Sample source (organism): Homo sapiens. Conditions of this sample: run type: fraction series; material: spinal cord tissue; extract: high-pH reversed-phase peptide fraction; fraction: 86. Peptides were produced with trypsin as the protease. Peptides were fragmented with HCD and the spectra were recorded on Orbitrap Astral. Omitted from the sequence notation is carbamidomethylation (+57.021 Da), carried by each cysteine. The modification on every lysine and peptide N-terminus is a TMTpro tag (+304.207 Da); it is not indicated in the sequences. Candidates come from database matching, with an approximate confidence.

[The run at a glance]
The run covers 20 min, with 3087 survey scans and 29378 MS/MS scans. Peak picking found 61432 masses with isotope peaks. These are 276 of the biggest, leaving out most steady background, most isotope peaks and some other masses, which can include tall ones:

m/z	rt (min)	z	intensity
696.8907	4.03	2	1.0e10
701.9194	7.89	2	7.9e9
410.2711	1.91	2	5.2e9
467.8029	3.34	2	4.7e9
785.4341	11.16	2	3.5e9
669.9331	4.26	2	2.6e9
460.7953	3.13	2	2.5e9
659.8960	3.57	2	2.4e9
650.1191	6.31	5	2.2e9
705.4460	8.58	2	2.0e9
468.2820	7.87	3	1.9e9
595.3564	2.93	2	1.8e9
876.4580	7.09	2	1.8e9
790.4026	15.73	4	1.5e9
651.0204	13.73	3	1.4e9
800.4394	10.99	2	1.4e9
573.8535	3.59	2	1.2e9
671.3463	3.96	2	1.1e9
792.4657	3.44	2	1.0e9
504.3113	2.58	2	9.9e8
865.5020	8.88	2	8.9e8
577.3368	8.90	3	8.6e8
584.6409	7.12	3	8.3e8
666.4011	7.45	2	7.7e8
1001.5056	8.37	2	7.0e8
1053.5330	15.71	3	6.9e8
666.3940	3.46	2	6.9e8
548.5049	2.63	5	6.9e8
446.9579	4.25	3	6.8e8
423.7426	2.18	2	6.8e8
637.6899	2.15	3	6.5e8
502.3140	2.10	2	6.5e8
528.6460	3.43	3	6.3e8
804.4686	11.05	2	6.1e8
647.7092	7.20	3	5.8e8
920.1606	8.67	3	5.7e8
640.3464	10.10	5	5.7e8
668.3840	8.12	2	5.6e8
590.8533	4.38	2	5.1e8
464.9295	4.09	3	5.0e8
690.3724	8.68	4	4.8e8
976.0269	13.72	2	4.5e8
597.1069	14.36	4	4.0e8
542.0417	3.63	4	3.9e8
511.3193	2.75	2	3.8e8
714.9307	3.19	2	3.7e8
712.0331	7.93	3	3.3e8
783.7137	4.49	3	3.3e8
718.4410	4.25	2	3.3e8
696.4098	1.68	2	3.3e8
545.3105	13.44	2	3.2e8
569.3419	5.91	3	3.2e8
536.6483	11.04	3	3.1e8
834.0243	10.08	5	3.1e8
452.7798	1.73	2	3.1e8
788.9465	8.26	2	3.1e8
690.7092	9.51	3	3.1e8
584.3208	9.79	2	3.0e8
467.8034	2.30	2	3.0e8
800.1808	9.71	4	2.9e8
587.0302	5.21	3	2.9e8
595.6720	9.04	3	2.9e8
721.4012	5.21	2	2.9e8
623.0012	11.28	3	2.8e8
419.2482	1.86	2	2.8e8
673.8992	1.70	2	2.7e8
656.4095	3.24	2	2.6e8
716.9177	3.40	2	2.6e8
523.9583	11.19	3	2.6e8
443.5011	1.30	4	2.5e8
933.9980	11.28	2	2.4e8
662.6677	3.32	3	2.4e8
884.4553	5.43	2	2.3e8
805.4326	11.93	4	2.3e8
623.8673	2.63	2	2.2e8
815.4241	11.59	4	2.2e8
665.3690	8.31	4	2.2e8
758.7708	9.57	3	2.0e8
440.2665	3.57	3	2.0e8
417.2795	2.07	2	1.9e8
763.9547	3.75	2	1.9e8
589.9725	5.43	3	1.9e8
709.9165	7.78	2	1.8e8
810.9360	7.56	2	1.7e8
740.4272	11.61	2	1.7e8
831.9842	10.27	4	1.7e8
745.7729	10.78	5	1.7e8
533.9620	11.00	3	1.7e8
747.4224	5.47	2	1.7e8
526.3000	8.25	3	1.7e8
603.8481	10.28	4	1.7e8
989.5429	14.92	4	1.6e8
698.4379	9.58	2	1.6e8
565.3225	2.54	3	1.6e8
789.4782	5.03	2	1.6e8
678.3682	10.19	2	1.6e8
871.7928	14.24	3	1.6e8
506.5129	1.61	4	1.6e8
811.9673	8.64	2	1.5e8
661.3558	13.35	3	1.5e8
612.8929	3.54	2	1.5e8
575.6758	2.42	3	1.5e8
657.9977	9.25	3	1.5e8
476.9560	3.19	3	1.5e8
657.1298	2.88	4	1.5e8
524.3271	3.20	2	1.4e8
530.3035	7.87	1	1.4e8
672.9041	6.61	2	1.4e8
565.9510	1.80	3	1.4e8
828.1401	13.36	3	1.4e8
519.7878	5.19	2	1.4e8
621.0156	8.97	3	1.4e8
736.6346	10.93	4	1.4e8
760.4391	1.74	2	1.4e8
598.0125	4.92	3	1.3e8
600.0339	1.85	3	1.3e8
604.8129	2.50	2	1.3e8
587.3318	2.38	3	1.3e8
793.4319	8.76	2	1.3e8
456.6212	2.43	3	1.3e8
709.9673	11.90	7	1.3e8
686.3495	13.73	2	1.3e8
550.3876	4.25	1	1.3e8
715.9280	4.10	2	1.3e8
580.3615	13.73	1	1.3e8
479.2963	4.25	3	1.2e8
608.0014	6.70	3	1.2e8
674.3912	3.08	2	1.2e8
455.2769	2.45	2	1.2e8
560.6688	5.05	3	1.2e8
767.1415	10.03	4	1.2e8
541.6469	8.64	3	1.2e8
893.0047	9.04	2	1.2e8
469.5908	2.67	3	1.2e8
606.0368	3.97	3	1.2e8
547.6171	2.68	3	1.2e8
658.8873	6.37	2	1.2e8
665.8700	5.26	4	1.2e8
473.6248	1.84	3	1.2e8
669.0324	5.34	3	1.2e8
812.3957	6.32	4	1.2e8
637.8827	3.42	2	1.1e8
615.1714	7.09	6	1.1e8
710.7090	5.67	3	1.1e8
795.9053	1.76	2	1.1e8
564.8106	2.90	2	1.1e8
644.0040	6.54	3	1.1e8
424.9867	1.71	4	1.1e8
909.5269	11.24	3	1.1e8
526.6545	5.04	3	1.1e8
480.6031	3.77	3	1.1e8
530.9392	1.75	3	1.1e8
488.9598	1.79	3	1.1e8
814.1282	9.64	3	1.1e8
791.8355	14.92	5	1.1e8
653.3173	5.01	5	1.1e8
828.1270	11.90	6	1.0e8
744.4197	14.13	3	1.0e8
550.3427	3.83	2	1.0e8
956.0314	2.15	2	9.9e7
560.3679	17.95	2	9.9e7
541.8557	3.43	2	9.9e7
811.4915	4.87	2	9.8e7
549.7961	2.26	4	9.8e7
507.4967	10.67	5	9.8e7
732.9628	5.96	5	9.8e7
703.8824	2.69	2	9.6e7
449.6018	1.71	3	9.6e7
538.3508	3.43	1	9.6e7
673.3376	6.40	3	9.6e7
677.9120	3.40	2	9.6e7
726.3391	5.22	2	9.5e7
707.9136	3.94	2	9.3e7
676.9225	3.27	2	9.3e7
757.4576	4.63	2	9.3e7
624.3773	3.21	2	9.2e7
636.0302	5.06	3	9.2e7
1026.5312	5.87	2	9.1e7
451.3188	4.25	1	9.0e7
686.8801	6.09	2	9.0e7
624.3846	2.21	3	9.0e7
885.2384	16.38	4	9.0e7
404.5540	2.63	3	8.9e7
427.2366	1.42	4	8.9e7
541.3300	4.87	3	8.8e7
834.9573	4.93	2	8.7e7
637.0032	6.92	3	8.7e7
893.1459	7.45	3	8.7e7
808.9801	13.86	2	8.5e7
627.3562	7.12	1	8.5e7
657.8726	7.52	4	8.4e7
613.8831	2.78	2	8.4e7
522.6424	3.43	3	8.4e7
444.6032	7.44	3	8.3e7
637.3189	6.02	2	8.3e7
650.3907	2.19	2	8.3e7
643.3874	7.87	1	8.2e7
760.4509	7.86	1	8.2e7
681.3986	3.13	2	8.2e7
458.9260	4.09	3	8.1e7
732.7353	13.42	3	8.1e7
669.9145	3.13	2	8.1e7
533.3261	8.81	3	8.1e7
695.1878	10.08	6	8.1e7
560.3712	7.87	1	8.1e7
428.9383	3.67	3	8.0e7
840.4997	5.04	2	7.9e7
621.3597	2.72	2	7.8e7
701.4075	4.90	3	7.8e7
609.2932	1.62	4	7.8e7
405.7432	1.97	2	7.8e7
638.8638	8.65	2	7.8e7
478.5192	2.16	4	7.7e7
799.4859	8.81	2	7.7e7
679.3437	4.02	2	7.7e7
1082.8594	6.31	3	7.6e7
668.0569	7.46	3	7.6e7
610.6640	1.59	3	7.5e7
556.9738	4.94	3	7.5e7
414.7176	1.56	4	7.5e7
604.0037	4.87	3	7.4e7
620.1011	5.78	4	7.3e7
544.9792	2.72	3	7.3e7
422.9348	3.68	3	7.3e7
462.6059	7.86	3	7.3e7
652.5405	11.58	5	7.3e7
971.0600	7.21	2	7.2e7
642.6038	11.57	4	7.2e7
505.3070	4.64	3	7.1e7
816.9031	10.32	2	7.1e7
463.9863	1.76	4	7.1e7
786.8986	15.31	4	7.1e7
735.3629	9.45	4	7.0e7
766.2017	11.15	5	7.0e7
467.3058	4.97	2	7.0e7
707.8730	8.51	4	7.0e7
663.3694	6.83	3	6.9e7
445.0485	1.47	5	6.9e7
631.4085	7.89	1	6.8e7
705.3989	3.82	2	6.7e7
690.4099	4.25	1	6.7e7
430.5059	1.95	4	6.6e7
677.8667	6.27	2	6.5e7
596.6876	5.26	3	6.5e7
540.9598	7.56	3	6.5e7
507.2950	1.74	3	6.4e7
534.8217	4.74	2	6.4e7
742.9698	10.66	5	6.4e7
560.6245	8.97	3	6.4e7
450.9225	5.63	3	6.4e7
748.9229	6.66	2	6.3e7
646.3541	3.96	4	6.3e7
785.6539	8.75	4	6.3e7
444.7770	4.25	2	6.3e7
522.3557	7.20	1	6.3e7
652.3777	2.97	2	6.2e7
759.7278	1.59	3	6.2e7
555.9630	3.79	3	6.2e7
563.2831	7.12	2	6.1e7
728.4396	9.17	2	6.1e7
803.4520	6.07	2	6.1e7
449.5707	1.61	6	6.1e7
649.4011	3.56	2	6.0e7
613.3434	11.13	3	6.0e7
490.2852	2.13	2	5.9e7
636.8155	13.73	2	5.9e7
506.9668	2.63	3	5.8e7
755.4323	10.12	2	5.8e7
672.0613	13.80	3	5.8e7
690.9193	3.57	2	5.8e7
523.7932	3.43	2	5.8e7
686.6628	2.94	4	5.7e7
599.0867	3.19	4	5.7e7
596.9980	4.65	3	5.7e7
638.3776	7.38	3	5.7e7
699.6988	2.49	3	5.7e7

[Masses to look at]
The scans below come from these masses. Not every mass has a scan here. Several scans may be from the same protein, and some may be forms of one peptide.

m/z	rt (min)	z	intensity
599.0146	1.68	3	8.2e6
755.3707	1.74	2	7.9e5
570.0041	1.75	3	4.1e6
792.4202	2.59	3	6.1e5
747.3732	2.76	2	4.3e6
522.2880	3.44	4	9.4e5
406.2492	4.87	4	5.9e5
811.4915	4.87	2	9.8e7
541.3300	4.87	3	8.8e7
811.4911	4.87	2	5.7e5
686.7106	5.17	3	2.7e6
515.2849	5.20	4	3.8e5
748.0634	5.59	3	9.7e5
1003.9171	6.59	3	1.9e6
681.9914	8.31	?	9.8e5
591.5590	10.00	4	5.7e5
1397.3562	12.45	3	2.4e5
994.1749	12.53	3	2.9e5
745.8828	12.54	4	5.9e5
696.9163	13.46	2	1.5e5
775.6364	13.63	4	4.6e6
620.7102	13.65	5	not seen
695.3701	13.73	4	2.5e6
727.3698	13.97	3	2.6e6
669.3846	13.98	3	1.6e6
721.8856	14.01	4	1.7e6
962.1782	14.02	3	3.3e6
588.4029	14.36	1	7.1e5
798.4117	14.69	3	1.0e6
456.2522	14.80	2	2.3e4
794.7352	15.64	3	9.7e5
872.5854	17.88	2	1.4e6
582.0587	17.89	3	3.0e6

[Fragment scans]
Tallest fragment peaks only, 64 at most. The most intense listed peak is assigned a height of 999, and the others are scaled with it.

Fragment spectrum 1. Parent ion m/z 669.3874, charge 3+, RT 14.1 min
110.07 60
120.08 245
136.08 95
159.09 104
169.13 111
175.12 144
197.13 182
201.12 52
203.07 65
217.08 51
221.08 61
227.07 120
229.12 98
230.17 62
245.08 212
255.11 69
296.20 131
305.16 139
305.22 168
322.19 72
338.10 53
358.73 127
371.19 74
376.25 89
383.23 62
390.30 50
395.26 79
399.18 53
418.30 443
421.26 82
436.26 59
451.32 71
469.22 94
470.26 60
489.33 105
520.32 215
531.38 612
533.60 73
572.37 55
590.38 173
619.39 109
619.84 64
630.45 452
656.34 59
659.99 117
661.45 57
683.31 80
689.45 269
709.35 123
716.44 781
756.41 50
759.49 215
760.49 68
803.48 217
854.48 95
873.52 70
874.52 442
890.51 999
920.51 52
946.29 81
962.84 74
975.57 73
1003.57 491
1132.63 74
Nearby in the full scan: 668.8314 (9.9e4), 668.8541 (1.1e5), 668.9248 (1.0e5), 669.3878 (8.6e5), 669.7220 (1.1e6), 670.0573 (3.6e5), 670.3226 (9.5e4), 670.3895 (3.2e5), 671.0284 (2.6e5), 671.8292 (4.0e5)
Ions assigned:
175.12 y1
322.19 y2
421.26 y3
520.32 y4
619.39 y5
716.44 y6
358.73 y6++
803.48 y7
890.51 y8
1132.63 y10
418.30 b1
531.38 b2
630.45 b3
759.49 b4
874.52 b5
1003.57 b6
305.16 y2-NH3
390.30 a1
975.57 a6
169.13 internal PV-CO
197.13 internal PV
201.12 internal LS
217.08 internal ED-CO
227.07 internal ED-H2O
229.12 internal VE
245.08 internal ED
296.20 internal PVV
371.19 internal SSPV
383.23 internal SPVV
395.26 internal PVVV
120.08 immonium F
305.22 cleaved tag
Best hit: ILVEDELSSPVVVFR - 99%

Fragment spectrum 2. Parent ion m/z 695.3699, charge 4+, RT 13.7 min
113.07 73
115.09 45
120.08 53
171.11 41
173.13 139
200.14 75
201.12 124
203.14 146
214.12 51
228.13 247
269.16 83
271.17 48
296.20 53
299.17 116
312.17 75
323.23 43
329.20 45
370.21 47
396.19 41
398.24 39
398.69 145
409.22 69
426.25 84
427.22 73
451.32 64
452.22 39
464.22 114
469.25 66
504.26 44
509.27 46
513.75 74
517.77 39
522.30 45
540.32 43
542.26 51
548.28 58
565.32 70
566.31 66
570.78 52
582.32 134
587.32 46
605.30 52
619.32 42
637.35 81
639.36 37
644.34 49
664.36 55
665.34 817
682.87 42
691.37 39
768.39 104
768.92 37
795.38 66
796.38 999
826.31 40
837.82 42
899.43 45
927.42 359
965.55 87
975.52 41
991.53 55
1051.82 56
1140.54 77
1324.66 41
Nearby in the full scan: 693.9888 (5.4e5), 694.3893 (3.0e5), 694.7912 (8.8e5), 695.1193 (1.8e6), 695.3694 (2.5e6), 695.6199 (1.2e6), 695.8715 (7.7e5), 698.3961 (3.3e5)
Ions assigned: none made
Best hit: no peptide assigned

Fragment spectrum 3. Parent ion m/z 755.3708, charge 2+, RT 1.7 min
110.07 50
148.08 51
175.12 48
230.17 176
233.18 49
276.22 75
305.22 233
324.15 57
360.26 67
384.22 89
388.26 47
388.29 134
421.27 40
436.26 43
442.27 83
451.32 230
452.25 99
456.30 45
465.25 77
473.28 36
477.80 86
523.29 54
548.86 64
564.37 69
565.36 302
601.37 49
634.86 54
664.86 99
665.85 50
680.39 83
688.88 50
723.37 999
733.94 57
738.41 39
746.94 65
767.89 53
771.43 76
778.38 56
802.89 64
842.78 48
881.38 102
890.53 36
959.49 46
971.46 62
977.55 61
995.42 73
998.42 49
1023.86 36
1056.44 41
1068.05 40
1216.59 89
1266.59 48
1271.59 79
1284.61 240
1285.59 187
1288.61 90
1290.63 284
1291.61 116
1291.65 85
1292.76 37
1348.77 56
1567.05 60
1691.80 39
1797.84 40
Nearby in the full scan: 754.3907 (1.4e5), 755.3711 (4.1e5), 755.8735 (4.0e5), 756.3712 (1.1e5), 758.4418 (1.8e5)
Ions assigned:
451.32 y1
565.36 y2
680.39 y3
436.26 b1
523.29 b2
881.38 b5-CH4SO
995.42 b6-CH4SO
723.37 precursor-CH4SO++
305.22 cleaved tag
Best hit: MSCM[+15.9949]DNK - 50%; or M[+15.9949]SCMDNK - 40%

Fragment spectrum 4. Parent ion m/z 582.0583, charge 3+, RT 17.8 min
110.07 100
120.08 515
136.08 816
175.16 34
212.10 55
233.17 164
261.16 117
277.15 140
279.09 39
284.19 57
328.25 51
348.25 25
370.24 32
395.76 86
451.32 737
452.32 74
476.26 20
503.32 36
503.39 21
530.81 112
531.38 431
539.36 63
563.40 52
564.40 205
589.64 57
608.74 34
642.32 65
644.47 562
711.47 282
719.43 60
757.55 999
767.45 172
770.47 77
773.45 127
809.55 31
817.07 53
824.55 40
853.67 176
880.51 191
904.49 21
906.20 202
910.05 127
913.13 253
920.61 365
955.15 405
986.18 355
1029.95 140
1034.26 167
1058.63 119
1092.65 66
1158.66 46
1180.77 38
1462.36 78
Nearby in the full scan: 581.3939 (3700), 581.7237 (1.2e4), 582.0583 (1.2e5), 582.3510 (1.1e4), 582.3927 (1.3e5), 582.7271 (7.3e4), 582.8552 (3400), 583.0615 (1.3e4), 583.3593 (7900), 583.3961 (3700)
Ions assigned:
451.32 y1
564.40 y2
711.47 y3
824.55 y4
531.38 b2
644.47 b3
757.55 b4
920.61 b5
1180.77 b7
503.39 a2
233.17 internal IF-CO
261.16 internal IF
120.08 immonium F
136.08 immonium Y
Best hit: IILLYIFLK - 99%

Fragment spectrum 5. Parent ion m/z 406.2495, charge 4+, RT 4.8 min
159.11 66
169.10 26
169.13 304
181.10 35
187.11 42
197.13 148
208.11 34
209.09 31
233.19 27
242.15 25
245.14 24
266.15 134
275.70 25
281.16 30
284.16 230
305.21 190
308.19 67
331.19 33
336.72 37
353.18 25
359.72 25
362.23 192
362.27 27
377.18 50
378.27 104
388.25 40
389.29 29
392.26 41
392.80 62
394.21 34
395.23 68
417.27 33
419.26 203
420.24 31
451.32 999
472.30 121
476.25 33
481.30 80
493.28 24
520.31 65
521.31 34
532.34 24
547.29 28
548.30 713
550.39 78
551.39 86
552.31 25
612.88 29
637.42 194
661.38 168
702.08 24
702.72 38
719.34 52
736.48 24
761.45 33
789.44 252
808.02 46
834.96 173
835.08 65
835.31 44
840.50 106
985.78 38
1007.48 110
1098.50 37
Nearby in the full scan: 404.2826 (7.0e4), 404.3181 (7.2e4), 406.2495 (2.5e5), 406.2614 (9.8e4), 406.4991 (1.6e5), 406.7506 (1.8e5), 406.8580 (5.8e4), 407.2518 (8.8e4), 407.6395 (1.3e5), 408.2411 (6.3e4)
Ions assigned:
451.32 y1
550.39 y2
275.70 y2++
637.42 y3
736.48 y4
417.27 y5++
481.30 y6++
362.23 b1
419.26 b2
548.30 b3
661.38 b4
789.44 b5
472.30 y6-H2O++
520.31 a3
761.45 a5
159.11 internal VS-CO
169.10 internal VS-H2O
169.13 internal PV-CO
187.11 internal VS
197.13 internal PV
242.15 internal IQ
266.15 internal PVS-H2O
284.16 internal PVS
305.21 cleaved tag
Best hit: GGEIQPVSVK - 99%

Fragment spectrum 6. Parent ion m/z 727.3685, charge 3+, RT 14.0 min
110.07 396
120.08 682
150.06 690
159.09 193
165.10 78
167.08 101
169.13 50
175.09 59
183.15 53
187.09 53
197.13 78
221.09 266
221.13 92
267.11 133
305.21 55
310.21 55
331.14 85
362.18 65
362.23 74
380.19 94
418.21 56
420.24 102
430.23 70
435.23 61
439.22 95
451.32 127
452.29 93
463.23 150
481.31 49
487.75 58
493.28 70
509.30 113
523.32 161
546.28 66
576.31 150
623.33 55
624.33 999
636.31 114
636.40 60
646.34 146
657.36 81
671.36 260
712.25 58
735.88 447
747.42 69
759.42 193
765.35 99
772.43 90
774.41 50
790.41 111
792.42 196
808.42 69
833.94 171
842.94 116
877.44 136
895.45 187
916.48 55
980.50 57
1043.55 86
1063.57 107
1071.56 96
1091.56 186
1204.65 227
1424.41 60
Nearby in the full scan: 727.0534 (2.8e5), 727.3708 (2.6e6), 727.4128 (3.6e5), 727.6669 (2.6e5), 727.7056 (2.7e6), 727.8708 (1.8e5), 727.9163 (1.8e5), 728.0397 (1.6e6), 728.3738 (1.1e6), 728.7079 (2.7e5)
Ions assigned:
150.06 y1
221.09 y2
362.23 b1
509.30 b2
624.33 b3
808.42 b5
895.45 b6
1091.56 b8
1204.65 b9
671.36 b10++
735.88 b11++
792.42 b12++
842.94 b13++
916.48 b14++
980.50 b15++
331.14 y3-H2O
790.41 b5-H2O
877.44 b6-H2O
833.94 b13-H2O++
481.31 a2
1063.57 a8
169.13 internal PV-CO
197.13 internal PV
267.11 internal HE
310.21 internal PVL
362.18 internal LHE-H2O
380.19 internal LHE
493.28 internal LHEL
576.31 internal PVLHE
110.07 immonium H
120.08 immonium F
305.21 cleaved tag
Best hit: GFDPSSPVLHELTFQAM - 99%

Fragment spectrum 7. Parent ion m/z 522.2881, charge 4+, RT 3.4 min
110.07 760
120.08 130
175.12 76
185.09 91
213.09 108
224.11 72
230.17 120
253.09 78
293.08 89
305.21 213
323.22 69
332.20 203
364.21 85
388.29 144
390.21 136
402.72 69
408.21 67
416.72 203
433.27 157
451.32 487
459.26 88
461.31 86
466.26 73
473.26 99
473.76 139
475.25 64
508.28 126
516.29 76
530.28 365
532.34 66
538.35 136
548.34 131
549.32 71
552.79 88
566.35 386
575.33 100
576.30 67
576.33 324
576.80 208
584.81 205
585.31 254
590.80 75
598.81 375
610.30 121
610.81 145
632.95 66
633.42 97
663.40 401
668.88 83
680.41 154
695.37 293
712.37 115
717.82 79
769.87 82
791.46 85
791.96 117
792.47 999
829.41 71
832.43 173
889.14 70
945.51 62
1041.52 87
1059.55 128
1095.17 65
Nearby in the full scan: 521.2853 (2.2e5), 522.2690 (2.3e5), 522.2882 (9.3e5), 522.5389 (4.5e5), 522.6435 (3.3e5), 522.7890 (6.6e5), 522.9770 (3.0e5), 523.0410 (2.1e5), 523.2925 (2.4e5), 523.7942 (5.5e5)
Ions assigned:
451.32 y1
566.35 y2
663.40 y3
332.20 y3++
433.27 b1
695.37 b3
832.43 b4
416.72 b4++
945.51 b5
473.26 b5++
1059.55 b6
530.28 b6++
598.81 b7++
712.37 b9++
475.25 b9+++
548.34 y2-H2O
549.32 y2-NH3
185.09 internal PD-CO
213.09 internal PD
253.09 internal DH
110.07 immonium H
120.08 immonium F
305.21 cleaved tag
Best hit: QFDHLNHLNPDK - 99%

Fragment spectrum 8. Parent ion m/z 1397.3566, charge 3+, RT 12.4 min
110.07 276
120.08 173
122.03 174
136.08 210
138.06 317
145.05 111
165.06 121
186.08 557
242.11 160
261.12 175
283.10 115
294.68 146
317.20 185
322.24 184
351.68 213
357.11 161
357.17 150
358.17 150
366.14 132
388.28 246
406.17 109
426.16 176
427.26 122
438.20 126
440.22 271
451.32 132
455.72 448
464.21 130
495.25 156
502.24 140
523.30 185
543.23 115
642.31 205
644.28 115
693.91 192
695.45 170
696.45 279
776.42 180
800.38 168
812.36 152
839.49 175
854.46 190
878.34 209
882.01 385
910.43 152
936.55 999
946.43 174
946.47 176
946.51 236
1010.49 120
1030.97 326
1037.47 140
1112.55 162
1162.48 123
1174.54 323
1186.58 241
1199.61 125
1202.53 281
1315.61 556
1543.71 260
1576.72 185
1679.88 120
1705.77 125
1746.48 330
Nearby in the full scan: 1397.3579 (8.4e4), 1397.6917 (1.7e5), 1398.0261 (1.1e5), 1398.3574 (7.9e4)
Ions assigned:
451.32 y1
695.45 y3
839.49 y5
936.55 y6
946.51 y15++
910.43 b6
1202.53 b8
1315.61 b9
1174.54 a8
242.11 internal PGS
110.07 immonium H
120.08 immonium F
136.08 immonium Y
696.45 y3 isotope
Best hit: DGSCSVEYIPYEAGTYSLNVTYGGHQVPGSPFK isolated at M+2 - 90%

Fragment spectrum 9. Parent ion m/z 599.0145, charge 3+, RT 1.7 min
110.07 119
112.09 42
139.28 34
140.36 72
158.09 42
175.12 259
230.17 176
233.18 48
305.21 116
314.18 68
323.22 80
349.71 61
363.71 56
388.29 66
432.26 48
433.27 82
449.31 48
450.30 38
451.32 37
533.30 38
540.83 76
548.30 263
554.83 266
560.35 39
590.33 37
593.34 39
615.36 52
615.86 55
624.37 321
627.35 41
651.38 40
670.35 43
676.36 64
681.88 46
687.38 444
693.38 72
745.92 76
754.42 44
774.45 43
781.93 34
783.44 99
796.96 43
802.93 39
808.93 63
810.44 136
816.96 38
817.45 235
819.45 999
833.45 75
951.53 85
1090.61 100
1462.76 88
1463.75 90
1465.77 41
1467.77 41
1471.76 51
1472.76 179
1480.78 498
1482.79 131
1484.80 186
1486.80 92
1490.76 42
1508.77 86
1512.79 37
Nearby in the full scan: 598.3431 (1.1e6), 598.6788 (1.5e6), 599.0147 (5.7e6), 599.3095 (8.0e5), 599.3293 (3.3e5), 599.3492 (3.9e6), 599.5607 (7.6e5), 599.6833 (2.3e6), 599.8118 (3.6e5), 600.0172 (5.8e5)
Ions assigned:
175.12 y1
432.26 y4
533.30 y5
590.33 y6
687.38 y7
624.37 y9++
681.88 y10++
433.27 b1
548.30 b2
676.36 b3
554.83 b4++
754.42 b9++
158.09 y1-NH3
670.35 y7-NH3
615.36 y9-H2O++
615.86 y9-NH3++
593.34 precursor-NH3+++
112.09 immonium R-NH3
305.21 cleaved tag
Best hit: QDQKPGTSGLR - 99%

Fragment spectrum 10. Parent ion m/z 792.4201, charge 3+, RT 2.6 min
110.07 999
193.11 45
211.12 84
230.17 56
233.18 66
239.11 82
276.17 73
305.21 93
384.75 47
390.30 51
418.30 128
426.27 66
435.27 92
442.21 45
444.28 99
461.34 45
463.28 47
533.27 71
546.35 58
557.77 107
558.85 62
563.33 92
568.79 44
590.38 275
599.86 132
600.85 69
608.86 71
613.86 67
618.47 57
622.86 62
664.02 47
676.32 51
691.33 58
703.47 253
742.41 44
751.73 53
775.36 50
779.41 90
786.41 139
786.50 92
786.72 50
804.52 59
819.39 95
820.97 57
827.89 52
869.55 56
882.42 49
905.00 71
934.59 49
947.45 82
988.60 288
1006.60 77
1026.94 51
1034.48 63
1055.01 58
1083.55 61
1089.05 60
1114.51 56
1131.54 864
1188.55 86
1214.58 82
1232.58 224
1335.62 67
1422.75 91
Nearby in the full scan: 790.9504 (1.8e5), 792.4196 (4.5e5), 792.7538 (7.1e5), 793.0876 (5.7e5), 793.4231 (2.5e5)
Ions assigned:
276.17 y2
533.27 y4
691.33 y6
819.39 y7
947.45 y8
1034.48 y9
1131.54 y10
1232.58 y11
418.30 b1
590.38 b3
703.47 b4
804.52 b5
1006.60 b7
622.86 b9++
1114.51 y10-NH3
557.77 y10-NH3++
1214.58 y11-H2O
676.32 y12-H2O++
827.89 y15-H2O++
786.50 b5-H2O
988.60 b7-H2O
563.33 b8-H2O++
613.86 b9-H2O++
390.30 a1
461.34 a2
786.41 precursor-H2O+++
211.12 internal TH-CO
239.11 internal TH
110.07 immonium H
305.21 cleaved tag
Best hit: IATITTTHTPSQQGTQETR - 99%

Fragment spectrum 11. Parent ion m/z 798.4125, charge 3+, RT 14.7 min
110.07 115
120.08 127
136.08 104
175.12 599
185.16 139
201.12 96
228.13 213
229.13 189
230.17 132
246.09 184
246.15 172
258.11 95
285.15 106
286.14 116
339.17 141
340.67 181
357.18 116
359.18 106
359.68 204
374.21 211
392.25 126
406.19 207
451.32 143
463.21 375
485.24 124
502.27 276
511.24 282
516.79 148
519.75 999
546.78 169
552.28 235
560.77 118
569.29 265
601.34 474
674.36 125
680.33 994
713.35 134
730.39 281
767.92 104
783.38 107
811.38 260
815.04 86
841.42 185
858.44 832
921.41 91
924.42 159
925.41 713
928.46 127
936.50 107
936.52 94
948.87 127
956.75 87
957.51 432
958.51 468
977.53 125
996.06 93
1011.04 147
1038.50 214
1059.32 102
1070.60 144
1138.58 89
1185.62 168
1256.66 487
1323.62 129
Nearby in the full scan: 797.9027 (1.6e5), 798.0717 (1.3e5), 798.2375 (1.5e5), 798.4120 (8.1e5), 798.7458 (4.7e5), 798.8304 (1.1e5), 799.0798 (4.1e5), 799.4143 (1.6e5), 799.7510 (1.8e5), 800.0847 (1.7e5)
Ions assigned:
175.12 y1
246.15 y2
374.21 y3
502.27 y4
601.34 y5
730.39 y6
858.44 y7
957.51 y8
1070.60 y9
1185.62 y10
1256.66 y11
392.25 b1
552.28 b2
680.33 b3
811.38 b4
925.41 b5
1038.50 b6
1323.62 b9
229.13 y2-NH3
485.24 y4-NH3
713.35 y6-NH3
357.18 y6-NH3++
841.42 y7-NH3
783.38 a4
228.13 internal NL
246.09 internal MN
258.11 internal QE
286.14 internal VAD
958.51 y8 isotope
Best hit: SCQMNLVADLVQEVQQAR - 99%

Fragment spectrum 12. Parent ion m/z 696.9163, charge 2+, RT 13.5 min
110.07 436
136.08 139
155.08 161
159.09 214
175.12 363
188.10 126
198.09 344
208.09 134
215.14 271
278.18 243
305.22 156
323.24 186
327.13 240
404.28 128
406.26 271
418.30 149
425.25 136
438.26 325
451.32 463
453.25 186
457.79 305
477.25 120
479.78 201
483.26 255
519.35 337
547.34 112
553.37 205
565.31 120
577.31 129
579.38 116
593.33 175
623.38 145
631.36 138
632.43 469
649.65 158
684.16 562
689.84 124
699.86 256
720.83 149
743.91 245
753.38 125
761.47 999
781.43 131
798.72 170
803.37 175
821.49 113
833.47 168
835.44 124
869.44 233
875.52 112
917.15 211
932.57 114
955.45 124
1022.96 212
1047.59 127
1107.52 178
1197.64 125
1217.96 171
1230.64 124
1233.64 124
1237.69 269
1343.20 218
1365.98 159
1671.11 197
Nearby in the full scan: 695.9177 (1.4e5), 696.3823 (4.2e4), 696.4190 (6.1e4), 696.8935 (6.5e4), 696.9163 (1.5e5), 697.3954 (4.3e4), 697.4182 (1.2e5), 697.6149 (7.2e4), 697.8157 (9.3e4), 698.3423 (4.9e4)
Ions assigned:
406.26 b1
519.35 b2
632.43 b3
761.47 b4
875.52 b5
1047.59 b7
215.14 y2-H2O
Best hit: TLLENTAITI - 98%

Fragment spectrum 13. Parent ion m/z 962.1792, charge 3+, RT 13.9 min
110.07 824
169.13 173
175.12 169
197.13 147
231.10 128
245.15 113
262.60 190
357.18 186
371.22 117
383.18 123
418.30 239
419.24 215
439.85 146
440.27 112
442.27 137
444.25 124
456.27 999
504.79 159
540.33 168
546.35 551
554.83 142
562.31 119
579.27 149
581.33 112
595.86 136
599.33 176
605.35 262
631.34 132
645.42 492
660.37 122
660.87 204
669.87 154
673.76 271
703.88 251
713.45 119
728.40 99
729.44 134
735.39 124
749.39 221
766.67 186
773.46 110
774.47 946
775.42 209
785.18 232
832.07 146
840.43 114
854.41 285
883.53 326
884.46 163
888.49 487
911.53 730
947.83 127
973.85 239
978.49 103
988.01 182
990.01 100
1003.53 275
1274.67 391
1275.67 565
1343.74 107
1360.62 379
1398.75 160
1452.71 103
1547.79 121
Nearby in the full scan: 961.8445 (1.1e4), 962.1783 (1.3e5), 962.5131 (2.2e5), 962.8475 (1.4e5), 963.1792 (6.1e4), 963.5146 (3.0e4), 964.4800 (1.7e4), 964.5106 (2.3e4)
Ions assigned:
175.12 y1
419.24 y3
775.42 y6
888.49 y7
1003.53 y8
1274.67 y11
1547.79 y13
418.30 b1
546.35 b2
645.42 b3
774.47 b4
911.53 b5
456.27 b5++
504.79 b6++
749.39 b10++
978.49 y17-H2O++
660.37 b9-H2O++
990.01 b15-H2O++
883.53 a5
169.13 internal PV-CO
197.13 internal PV
231.10 internal TE
110.07 immonium H
1275.67 y11 isotope
Best hit: LQVEHPVTECITGLDLVQEMIR - 99%

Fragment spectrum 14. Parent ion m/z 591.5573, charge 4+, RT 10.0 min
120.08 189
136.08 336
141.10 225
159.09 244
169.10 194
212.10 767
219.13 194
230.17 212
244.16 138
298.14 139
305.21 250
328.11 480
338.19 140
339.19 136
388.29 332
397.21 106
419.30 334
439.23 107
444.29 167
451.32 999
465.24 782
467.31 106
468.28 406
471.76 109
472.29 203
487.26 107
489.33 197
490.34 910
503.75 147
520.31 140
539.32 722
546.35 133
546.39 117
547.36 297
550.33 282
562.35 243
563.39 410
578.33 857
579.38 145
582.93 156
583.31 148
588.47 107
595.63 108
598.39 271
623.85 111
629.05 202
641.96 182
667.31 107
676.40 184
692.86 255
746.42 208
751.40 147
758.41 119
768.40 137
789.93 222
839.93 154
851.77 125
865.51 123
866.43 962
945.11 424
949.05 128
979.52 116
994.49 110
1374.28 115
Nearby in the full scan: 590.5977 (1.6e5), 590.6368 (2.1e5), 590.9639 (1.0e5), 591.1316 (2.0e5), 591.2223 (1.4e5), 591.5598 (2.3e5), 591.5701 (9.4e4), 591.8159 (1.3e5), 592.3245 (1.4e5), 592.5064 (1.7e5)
Ions assigned:
451.32 y1
598.39 y2
758.41 y3
692.86 y9++
468.28 b1
539.32 b2
751.40 b4
866.43 b5
979.52 b6
465.24 y5-NH3++
328.11 internal PDD
439.23 internal PNIN
120.08 immonium F
136.08 immonium Y
305.21 cleaved tag
Best hit: YAPDDIPNINSTCFK - 99%

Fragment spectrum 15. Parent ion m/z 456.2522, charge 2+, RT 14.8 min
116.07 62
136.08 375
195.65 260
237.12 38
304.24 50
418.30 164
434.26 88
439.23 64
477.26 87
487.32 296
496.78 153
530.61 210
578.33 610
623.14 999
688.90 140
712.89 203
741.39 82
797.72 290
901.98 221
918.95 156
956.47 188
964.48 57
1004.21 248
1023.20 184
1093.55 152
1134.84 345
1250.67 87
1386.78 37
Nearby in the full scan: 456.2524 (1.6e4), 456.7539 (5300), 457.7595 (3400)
Ions assigned: none made
Best hit: not identified

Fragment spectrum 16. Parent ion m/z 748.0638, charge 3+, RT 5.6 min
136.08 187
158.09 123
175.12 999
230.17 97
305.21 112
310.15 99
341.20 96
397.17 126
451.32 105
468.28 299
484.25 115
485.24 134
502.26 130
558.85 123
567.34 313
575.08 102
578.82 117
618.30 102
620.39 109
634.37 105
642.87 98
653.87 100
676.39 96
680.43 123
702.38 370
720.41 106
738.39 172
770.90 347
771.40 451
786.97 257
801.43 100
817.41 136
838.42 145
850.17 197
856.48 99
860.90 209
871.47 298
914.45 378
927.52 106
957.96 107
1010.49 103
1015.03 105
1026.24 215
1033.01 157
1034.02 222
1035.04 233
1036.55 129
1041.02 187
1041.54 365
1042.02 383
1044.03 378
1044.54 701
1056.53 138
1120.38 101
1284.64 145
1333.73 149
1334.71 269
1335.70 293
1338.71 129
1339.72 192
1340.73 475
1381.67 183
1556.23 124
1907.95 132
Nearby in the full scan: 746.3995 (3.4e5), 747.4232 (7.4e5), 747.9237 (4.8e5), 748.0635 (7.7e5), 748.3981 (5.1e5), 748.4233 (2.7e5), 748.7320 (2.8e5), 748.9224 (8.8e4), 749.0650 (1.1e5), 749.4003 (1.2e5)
Ions assigned:
175.12 y1
502.26 y4
702.38 y6
817.41 y7
914.45 y8
838.42 y14++
468.28 b1
567.34 b2
680.43 b3
770.90 b10++
158.09 y1-NH3
484.25 y4-H2O
485.24 y4-NH3
136.08 immonium Y
305.21 cleaved tag
771.40 b10++ isotope
Best hit: YVLSNQYRPDISPTER - 99%

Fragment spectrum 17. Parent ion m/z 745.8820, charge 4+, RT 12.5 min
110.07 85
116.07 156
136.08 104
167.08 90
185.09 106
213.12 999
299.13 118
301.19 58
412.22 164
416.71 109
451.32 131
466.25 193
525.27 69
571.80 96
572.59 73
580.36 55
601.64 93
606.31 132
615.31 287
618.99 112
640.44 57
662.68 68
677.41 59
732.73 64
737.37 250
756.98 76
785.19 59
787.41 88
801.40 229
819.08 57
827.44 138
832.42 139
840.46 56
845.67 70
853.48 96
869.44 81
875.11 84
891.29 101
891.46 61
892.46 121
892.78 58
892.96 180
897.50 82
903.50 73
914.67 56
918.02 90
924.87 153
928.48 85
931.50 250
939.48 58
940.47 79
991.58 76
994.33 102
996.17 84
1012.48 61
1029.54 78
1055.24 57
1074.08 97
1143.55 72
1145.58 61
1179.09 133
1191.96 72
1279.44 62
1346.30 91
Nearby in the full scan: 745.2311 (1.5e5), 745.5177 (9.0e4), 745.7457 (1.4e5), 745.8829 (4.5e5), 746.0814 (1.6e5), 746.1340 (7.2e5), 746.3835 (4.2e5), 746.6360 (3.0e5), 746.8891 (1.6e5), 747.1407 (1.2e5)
Ions assigned:
116.07 y1
213.12 y2
832.42 b5
416.71 b5++
931.50 b6
466.25 b6++
571.80 b8++
615.31 b9++
737.37 b11++
801.40 b12++
1179.09 b20++
606.31 b9-H2O++
892.46 b14-H2O++
903.50 a6
167.08 internal SP-H2O
185.09 internal SP
299.13 internal PNS
412.22 internal QPSV
110.07 immonium H
892.96 b14-H2O++ isotope
Best hit: FGGEHVPNSPFQVTALAGDQPSVQPP - 90%

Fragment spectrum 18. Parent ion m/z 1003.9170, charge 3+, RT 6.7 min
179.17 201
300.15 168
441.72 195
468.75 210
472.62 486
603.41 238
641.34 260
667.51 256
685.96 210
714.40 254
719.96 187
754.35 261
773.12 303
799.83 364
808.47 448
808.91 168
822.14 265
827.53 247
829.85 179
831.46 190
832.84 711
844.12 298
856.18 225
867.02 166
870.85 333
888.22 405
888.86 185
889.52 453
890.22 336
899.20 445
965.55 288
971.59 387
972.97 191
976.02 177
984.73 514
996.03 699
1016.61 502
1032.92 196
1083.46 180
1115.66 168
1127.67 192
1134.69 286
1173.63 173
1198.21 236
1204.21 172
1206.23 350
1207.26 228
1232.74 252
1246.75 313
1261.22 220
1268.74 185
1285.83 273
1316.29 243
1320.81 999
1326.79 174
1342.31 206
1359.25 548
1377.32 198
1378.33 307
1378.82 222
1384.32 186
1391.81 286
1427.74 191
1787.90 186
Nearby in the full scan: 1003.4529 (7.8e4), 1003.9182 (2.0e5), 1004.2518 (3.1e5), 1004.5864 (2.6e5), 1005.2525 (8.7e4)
Ions assigned: none made
Best hit: not identified

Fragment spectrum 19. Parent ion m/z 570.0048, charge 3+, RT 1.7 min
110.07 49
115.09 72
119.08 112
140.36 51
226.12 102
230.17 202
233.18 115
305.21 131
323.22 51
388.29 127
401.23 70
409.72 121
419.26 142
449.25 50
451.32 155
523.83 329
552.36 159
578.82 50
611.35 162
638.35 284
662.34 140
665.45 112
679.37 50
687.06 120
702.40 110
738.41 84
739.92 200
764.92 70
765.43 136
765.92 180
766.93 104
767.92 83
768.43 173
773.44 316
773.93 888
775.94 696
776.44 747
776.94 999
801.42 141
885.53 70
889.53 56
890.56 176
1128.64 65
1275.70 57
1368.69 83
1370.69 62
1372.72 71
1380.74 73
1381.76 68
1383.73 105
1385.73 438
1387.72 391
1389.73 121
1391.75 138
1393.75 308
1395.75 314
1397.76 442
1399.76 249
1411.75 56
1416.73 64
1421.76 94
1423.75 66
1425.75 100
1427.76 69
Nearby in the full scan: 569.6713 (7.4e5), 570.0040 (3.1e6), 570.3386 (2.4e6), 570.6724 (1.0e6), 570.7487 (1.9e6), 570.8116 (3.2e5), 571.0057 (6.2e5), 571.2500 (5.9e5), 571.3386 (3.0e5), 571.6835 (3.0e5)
Ions assigned:
451.32 y1
552.36 y2
665.45 y3
890.56 y5
523.83 y6++
419.26 b1
662.34 b3
409.72 b4++
578.82 b7++
801.42 b4-NH3
449.25 b5-H2O++
305.21 cleaved tag
Best hit: NQDRPQLTK - 90%

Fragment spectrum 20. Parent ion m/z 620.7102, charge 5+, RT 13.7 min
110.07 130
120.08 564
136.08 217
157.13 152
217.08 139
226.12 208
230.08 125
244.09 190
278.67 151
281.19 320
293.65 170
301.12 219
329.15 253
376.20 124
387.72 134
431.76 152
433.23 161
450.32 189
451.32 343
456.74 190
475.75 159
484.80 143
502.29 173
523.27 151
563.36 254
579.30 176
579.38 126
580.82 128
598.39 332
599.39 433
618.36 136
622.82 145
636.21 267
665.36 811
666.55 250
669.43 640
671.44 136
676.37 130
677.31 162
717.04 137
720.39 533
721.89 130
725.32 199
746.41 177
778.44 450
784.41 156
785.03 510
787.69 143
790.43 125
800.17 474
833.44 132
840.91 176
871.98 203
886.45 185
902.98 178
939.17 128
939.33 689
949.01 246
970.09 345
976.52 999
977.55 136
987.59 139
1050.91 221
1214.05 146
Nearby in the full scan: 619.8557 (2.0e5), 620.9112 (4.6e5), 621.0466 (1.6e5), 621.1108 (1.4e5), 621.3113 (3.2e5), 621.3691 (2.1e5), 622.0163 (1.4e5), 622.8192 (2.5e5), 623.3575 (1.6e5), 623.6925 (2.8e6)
Ions assigned:
451.32 y1
579.38 y2
665.36 b3
778.44 b4
120.08 immonium F
136.08 immonium Y
Best hit: LCSLLDSEDYNTCEGAFGALQK - 60%

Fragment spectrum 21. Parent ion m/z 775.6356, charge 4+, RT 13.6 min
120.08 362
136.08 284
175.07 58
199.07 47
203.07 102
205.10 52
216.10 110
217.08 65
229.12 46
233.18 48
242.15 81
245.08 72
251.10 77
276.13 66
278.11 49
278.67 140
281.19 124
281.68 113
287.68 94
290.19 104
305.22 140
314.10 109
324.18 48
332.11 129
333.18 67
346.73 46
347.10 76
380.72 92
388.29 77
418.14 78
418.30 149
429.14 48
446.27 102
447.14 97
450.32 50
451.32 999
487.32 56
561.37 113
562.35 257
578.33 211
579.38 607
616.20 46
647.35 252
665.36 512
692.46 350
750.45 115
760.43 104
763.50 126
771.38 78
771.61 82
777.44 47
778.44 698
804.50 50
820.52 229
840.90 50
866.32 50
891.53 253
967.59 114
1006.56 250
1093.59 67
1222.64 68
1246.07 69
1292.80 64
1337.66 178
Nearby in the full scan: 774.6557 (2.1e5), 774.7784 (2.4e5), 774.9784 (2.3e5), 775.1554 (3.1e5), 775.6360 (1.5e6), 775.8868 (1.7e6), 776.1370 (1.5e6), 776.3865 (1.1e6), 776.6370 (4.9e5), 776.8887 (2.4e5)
Ions assigned:
451.32 y1
579.38 y2
290.19 y2++
692.46 y3
346.73 y3++
763.50 y4
820.52 y5
967.59 y6
418.30 b1
578.33 b2
665.36 b3
778.44 b4
891.53 b5
1006.56 b6
1093.59 b7
1222.64 b8
1337.66 b9
561.37 y2-H2O
562.35 y2-NH3
281.68 y2-NH3++
647.35 b3-H2O
760.43 b4-H2O
750.45 a4
771.38 precursor-NH3++++
175.07 internal DS-CO
199.07 internal SE-H2O
203.07 internal DS
205.10 internal FG
216.10 internal NT
217.08 internal SE
229.12 internal LD
242.15 internal LQ
245.08 internal ED
276.13 internal GAF
278.11 internal YN
314.10 internal DSE-H2O
332.11 internal DSE
347.10 internal CEG
418.14 internal CEGA
447.14 internal DSED
120.08 immonium F
136.08 immonium Y
305.22 cleaved tag
Best hit: LCSLLDSEDYNTCEGAFGALQK - 99%

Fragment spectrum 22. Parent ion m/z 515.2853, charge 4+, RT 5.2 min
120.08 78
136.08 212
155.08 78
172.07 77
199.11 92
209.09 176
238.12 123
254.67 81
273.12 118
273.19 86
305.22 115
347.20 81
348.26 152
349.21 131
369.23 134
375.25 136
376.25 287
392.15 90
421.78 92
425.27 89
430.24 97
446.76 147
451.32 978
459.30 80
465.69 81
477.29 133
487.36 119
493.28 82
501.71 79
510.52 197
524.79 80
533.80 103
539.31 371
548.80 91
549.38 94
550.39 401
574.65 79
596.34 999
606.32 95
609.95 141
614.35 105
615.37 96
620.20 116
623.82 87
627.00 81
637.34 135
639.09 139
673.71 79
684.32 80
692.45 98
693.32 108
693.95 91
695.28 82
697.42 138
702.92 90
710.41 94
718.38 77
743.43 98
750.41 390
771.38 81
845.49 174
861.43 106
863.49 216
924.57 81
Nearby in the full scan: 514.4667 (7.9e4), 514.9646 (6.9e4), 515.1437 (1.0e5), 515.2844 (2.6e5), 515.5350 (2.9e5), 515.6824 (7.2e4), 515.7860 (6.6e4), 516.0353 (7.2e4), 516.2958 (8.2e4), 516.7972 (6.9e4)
Ions assigned:
451.32 y1
550.39 y2
697.42 y3
349.21 y3++
533.80 y7++
376.25 b1
539.31 b2
596.34 b3
750.41 b5
863.49 b6
524.79 y7-H2O++
845.49 b6-H2O
348.26 a1
155.08 internal GP
172.07 internal GN
199.11 internal PT
273.12 internal TGN
136.08 immonium Y
Best hit: AYGPGIEPTGNM[+15.9949]VK - 99%

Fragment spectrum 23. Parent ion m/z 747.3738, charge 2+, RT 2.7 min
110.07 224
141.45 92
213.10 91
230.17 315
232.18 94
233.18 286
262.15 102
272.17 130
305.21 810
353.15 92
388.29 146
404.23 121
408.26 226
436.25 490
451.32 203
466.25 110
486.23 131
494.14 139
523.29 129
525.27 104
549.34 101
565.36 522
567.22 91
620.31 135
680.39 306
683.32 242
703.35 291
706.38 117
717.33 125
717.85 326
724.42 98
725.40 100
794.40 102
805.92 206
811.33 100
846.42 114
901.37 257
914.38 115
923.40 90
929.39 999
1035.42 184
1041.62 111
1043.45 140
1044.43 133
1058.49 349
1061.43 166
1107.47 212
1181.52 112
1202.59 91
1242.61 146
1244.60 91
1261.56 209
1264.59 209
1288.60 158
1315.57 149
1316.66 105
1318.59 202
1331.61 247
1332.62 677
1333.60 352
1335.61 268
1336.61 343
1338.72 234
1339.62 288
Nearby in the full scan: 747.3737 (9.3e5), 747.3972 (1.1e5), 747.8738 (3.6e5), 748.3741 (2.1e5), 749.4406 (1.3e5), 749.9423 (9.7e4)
Ions assigned:
451.32 y1
565.36 y2
680.39 y3
1058.49 y6
436.25 b1
523.29 b2
683.32 b3
929.39 b5
794.40 y4-NH3
408.26 a1
494.14 internal SCMD
305.21 cleaved tag
Best hit: MSCMDNK - 99%

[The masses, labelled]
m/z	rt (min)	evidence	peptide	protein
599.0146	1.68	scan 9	QDQKPGTSGLR	PGM1
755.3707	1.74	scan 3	MSCM[+15.9949]DNK (site uncertain)	FLNA
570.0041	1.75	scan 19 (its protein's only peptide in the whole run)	NQDRPQLTK	CERS4 (rests on one peptide)
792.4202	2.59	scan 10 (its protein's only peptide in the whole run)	IATITTTHTPSQQGTQETR	MAGI1 (rests on one peptide)
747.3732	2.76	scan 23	MSCMDNK	FLNA
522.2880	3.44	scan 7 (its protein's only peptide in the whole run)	QFDHLNHLNPDK	NUCB2 (rests on one peptide)
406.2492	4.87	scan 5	GGEIQPVSVK	HSPE1
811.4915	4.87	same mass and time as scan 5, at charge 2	GGEIQPVSVK	HSPE1
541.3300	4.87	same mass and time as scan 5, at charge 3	GGEIQPVSVK	HSPE1
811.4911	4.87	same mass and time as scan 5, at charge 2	GGEIQPVSVK	HSPE1
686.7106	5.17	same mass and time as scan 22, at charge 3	AYGPGIEPTGNM[+15.9949]VK	FLNA
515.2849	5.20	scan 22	AYGPGIEPTGNM[+15.9949]VK	FLNA
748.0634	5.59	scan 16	YVLSNQYRPDISPTER	AFDN
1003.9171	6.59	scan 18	no label	-
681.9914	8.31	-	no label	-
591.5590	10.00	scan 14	YAPDDIPNINSTCFK	AFDN
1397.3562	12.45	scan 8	DGSCSVEYIPYEAGTYSLNVTYGGHQVPGSPFK isolated at M+2	FLNA
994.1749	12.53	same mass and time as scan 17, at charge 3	FGGEHVPNSPFQVTALAGDQPSVQPP	FLNA
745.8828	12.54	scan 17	FGGEHVPNSPFQVTALAGDQPSVQPP	FLNA
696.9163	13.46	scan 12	TLLENTAITI	TNPO1
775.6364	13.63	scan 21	LCSLLDSEDYNTCEGAFGALQK	TNPO1
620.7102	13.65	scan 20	LCSLLDSEDYNTCEGAFGALQK (uncertain)	TNPO1, if the peptide is right
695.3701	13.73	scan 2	no label	-
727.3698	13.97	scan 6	GFDPSSPVLHELTFQAM	STXBP1
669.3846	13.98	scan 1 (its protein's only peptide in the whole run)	ILVEDELSSPVVVFR	PDXDC1 (or a close relative) (rests on one peptide)
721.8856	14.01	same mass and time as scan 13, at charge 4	LQVEHPVTECITGLDLVQEMIR	PCCA
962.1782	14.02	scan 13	LQVEHPVTECITGLDLVQEMIR	PCCA
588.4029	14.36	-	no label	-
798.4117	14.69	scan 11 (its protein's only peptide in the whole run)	SCQMNLVADLVQEVQQAR	FADD (rests on one peptide)
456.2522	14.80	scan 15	no label	-
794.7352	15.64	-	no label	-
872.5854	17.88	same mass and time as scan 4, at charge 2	IILLYIFLK	STXBP1
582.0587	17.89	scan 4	IILLYIFLK	STXBP1

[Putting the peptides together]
- Scans 3, 8, 17, 22 and 23: 4 peptides of Filamin-A (FLNA, P21333). These scans cover residues 286-299, 1400-1439 and 1726-1751 of its 2647 residues.
- Scans 4 and 6: 2 peptides of Syntaxin-binding protein 1 (STXBP1, P61764). These scans cover residues 236-252 and 407-415 of its 594 residues.
- Scans 12 and 21: 2 peptides of Transportin-1 (TNPO1, Q92973). These scans cover residues 141-162 and 774-783 of its 898 residues. Scan 20 may belong here too.
- Scans 14 and 16: 2 peptides of Afadin (AFDN, P55196). These scans cover residues 644-659 and 858-872 of its 1824 residues.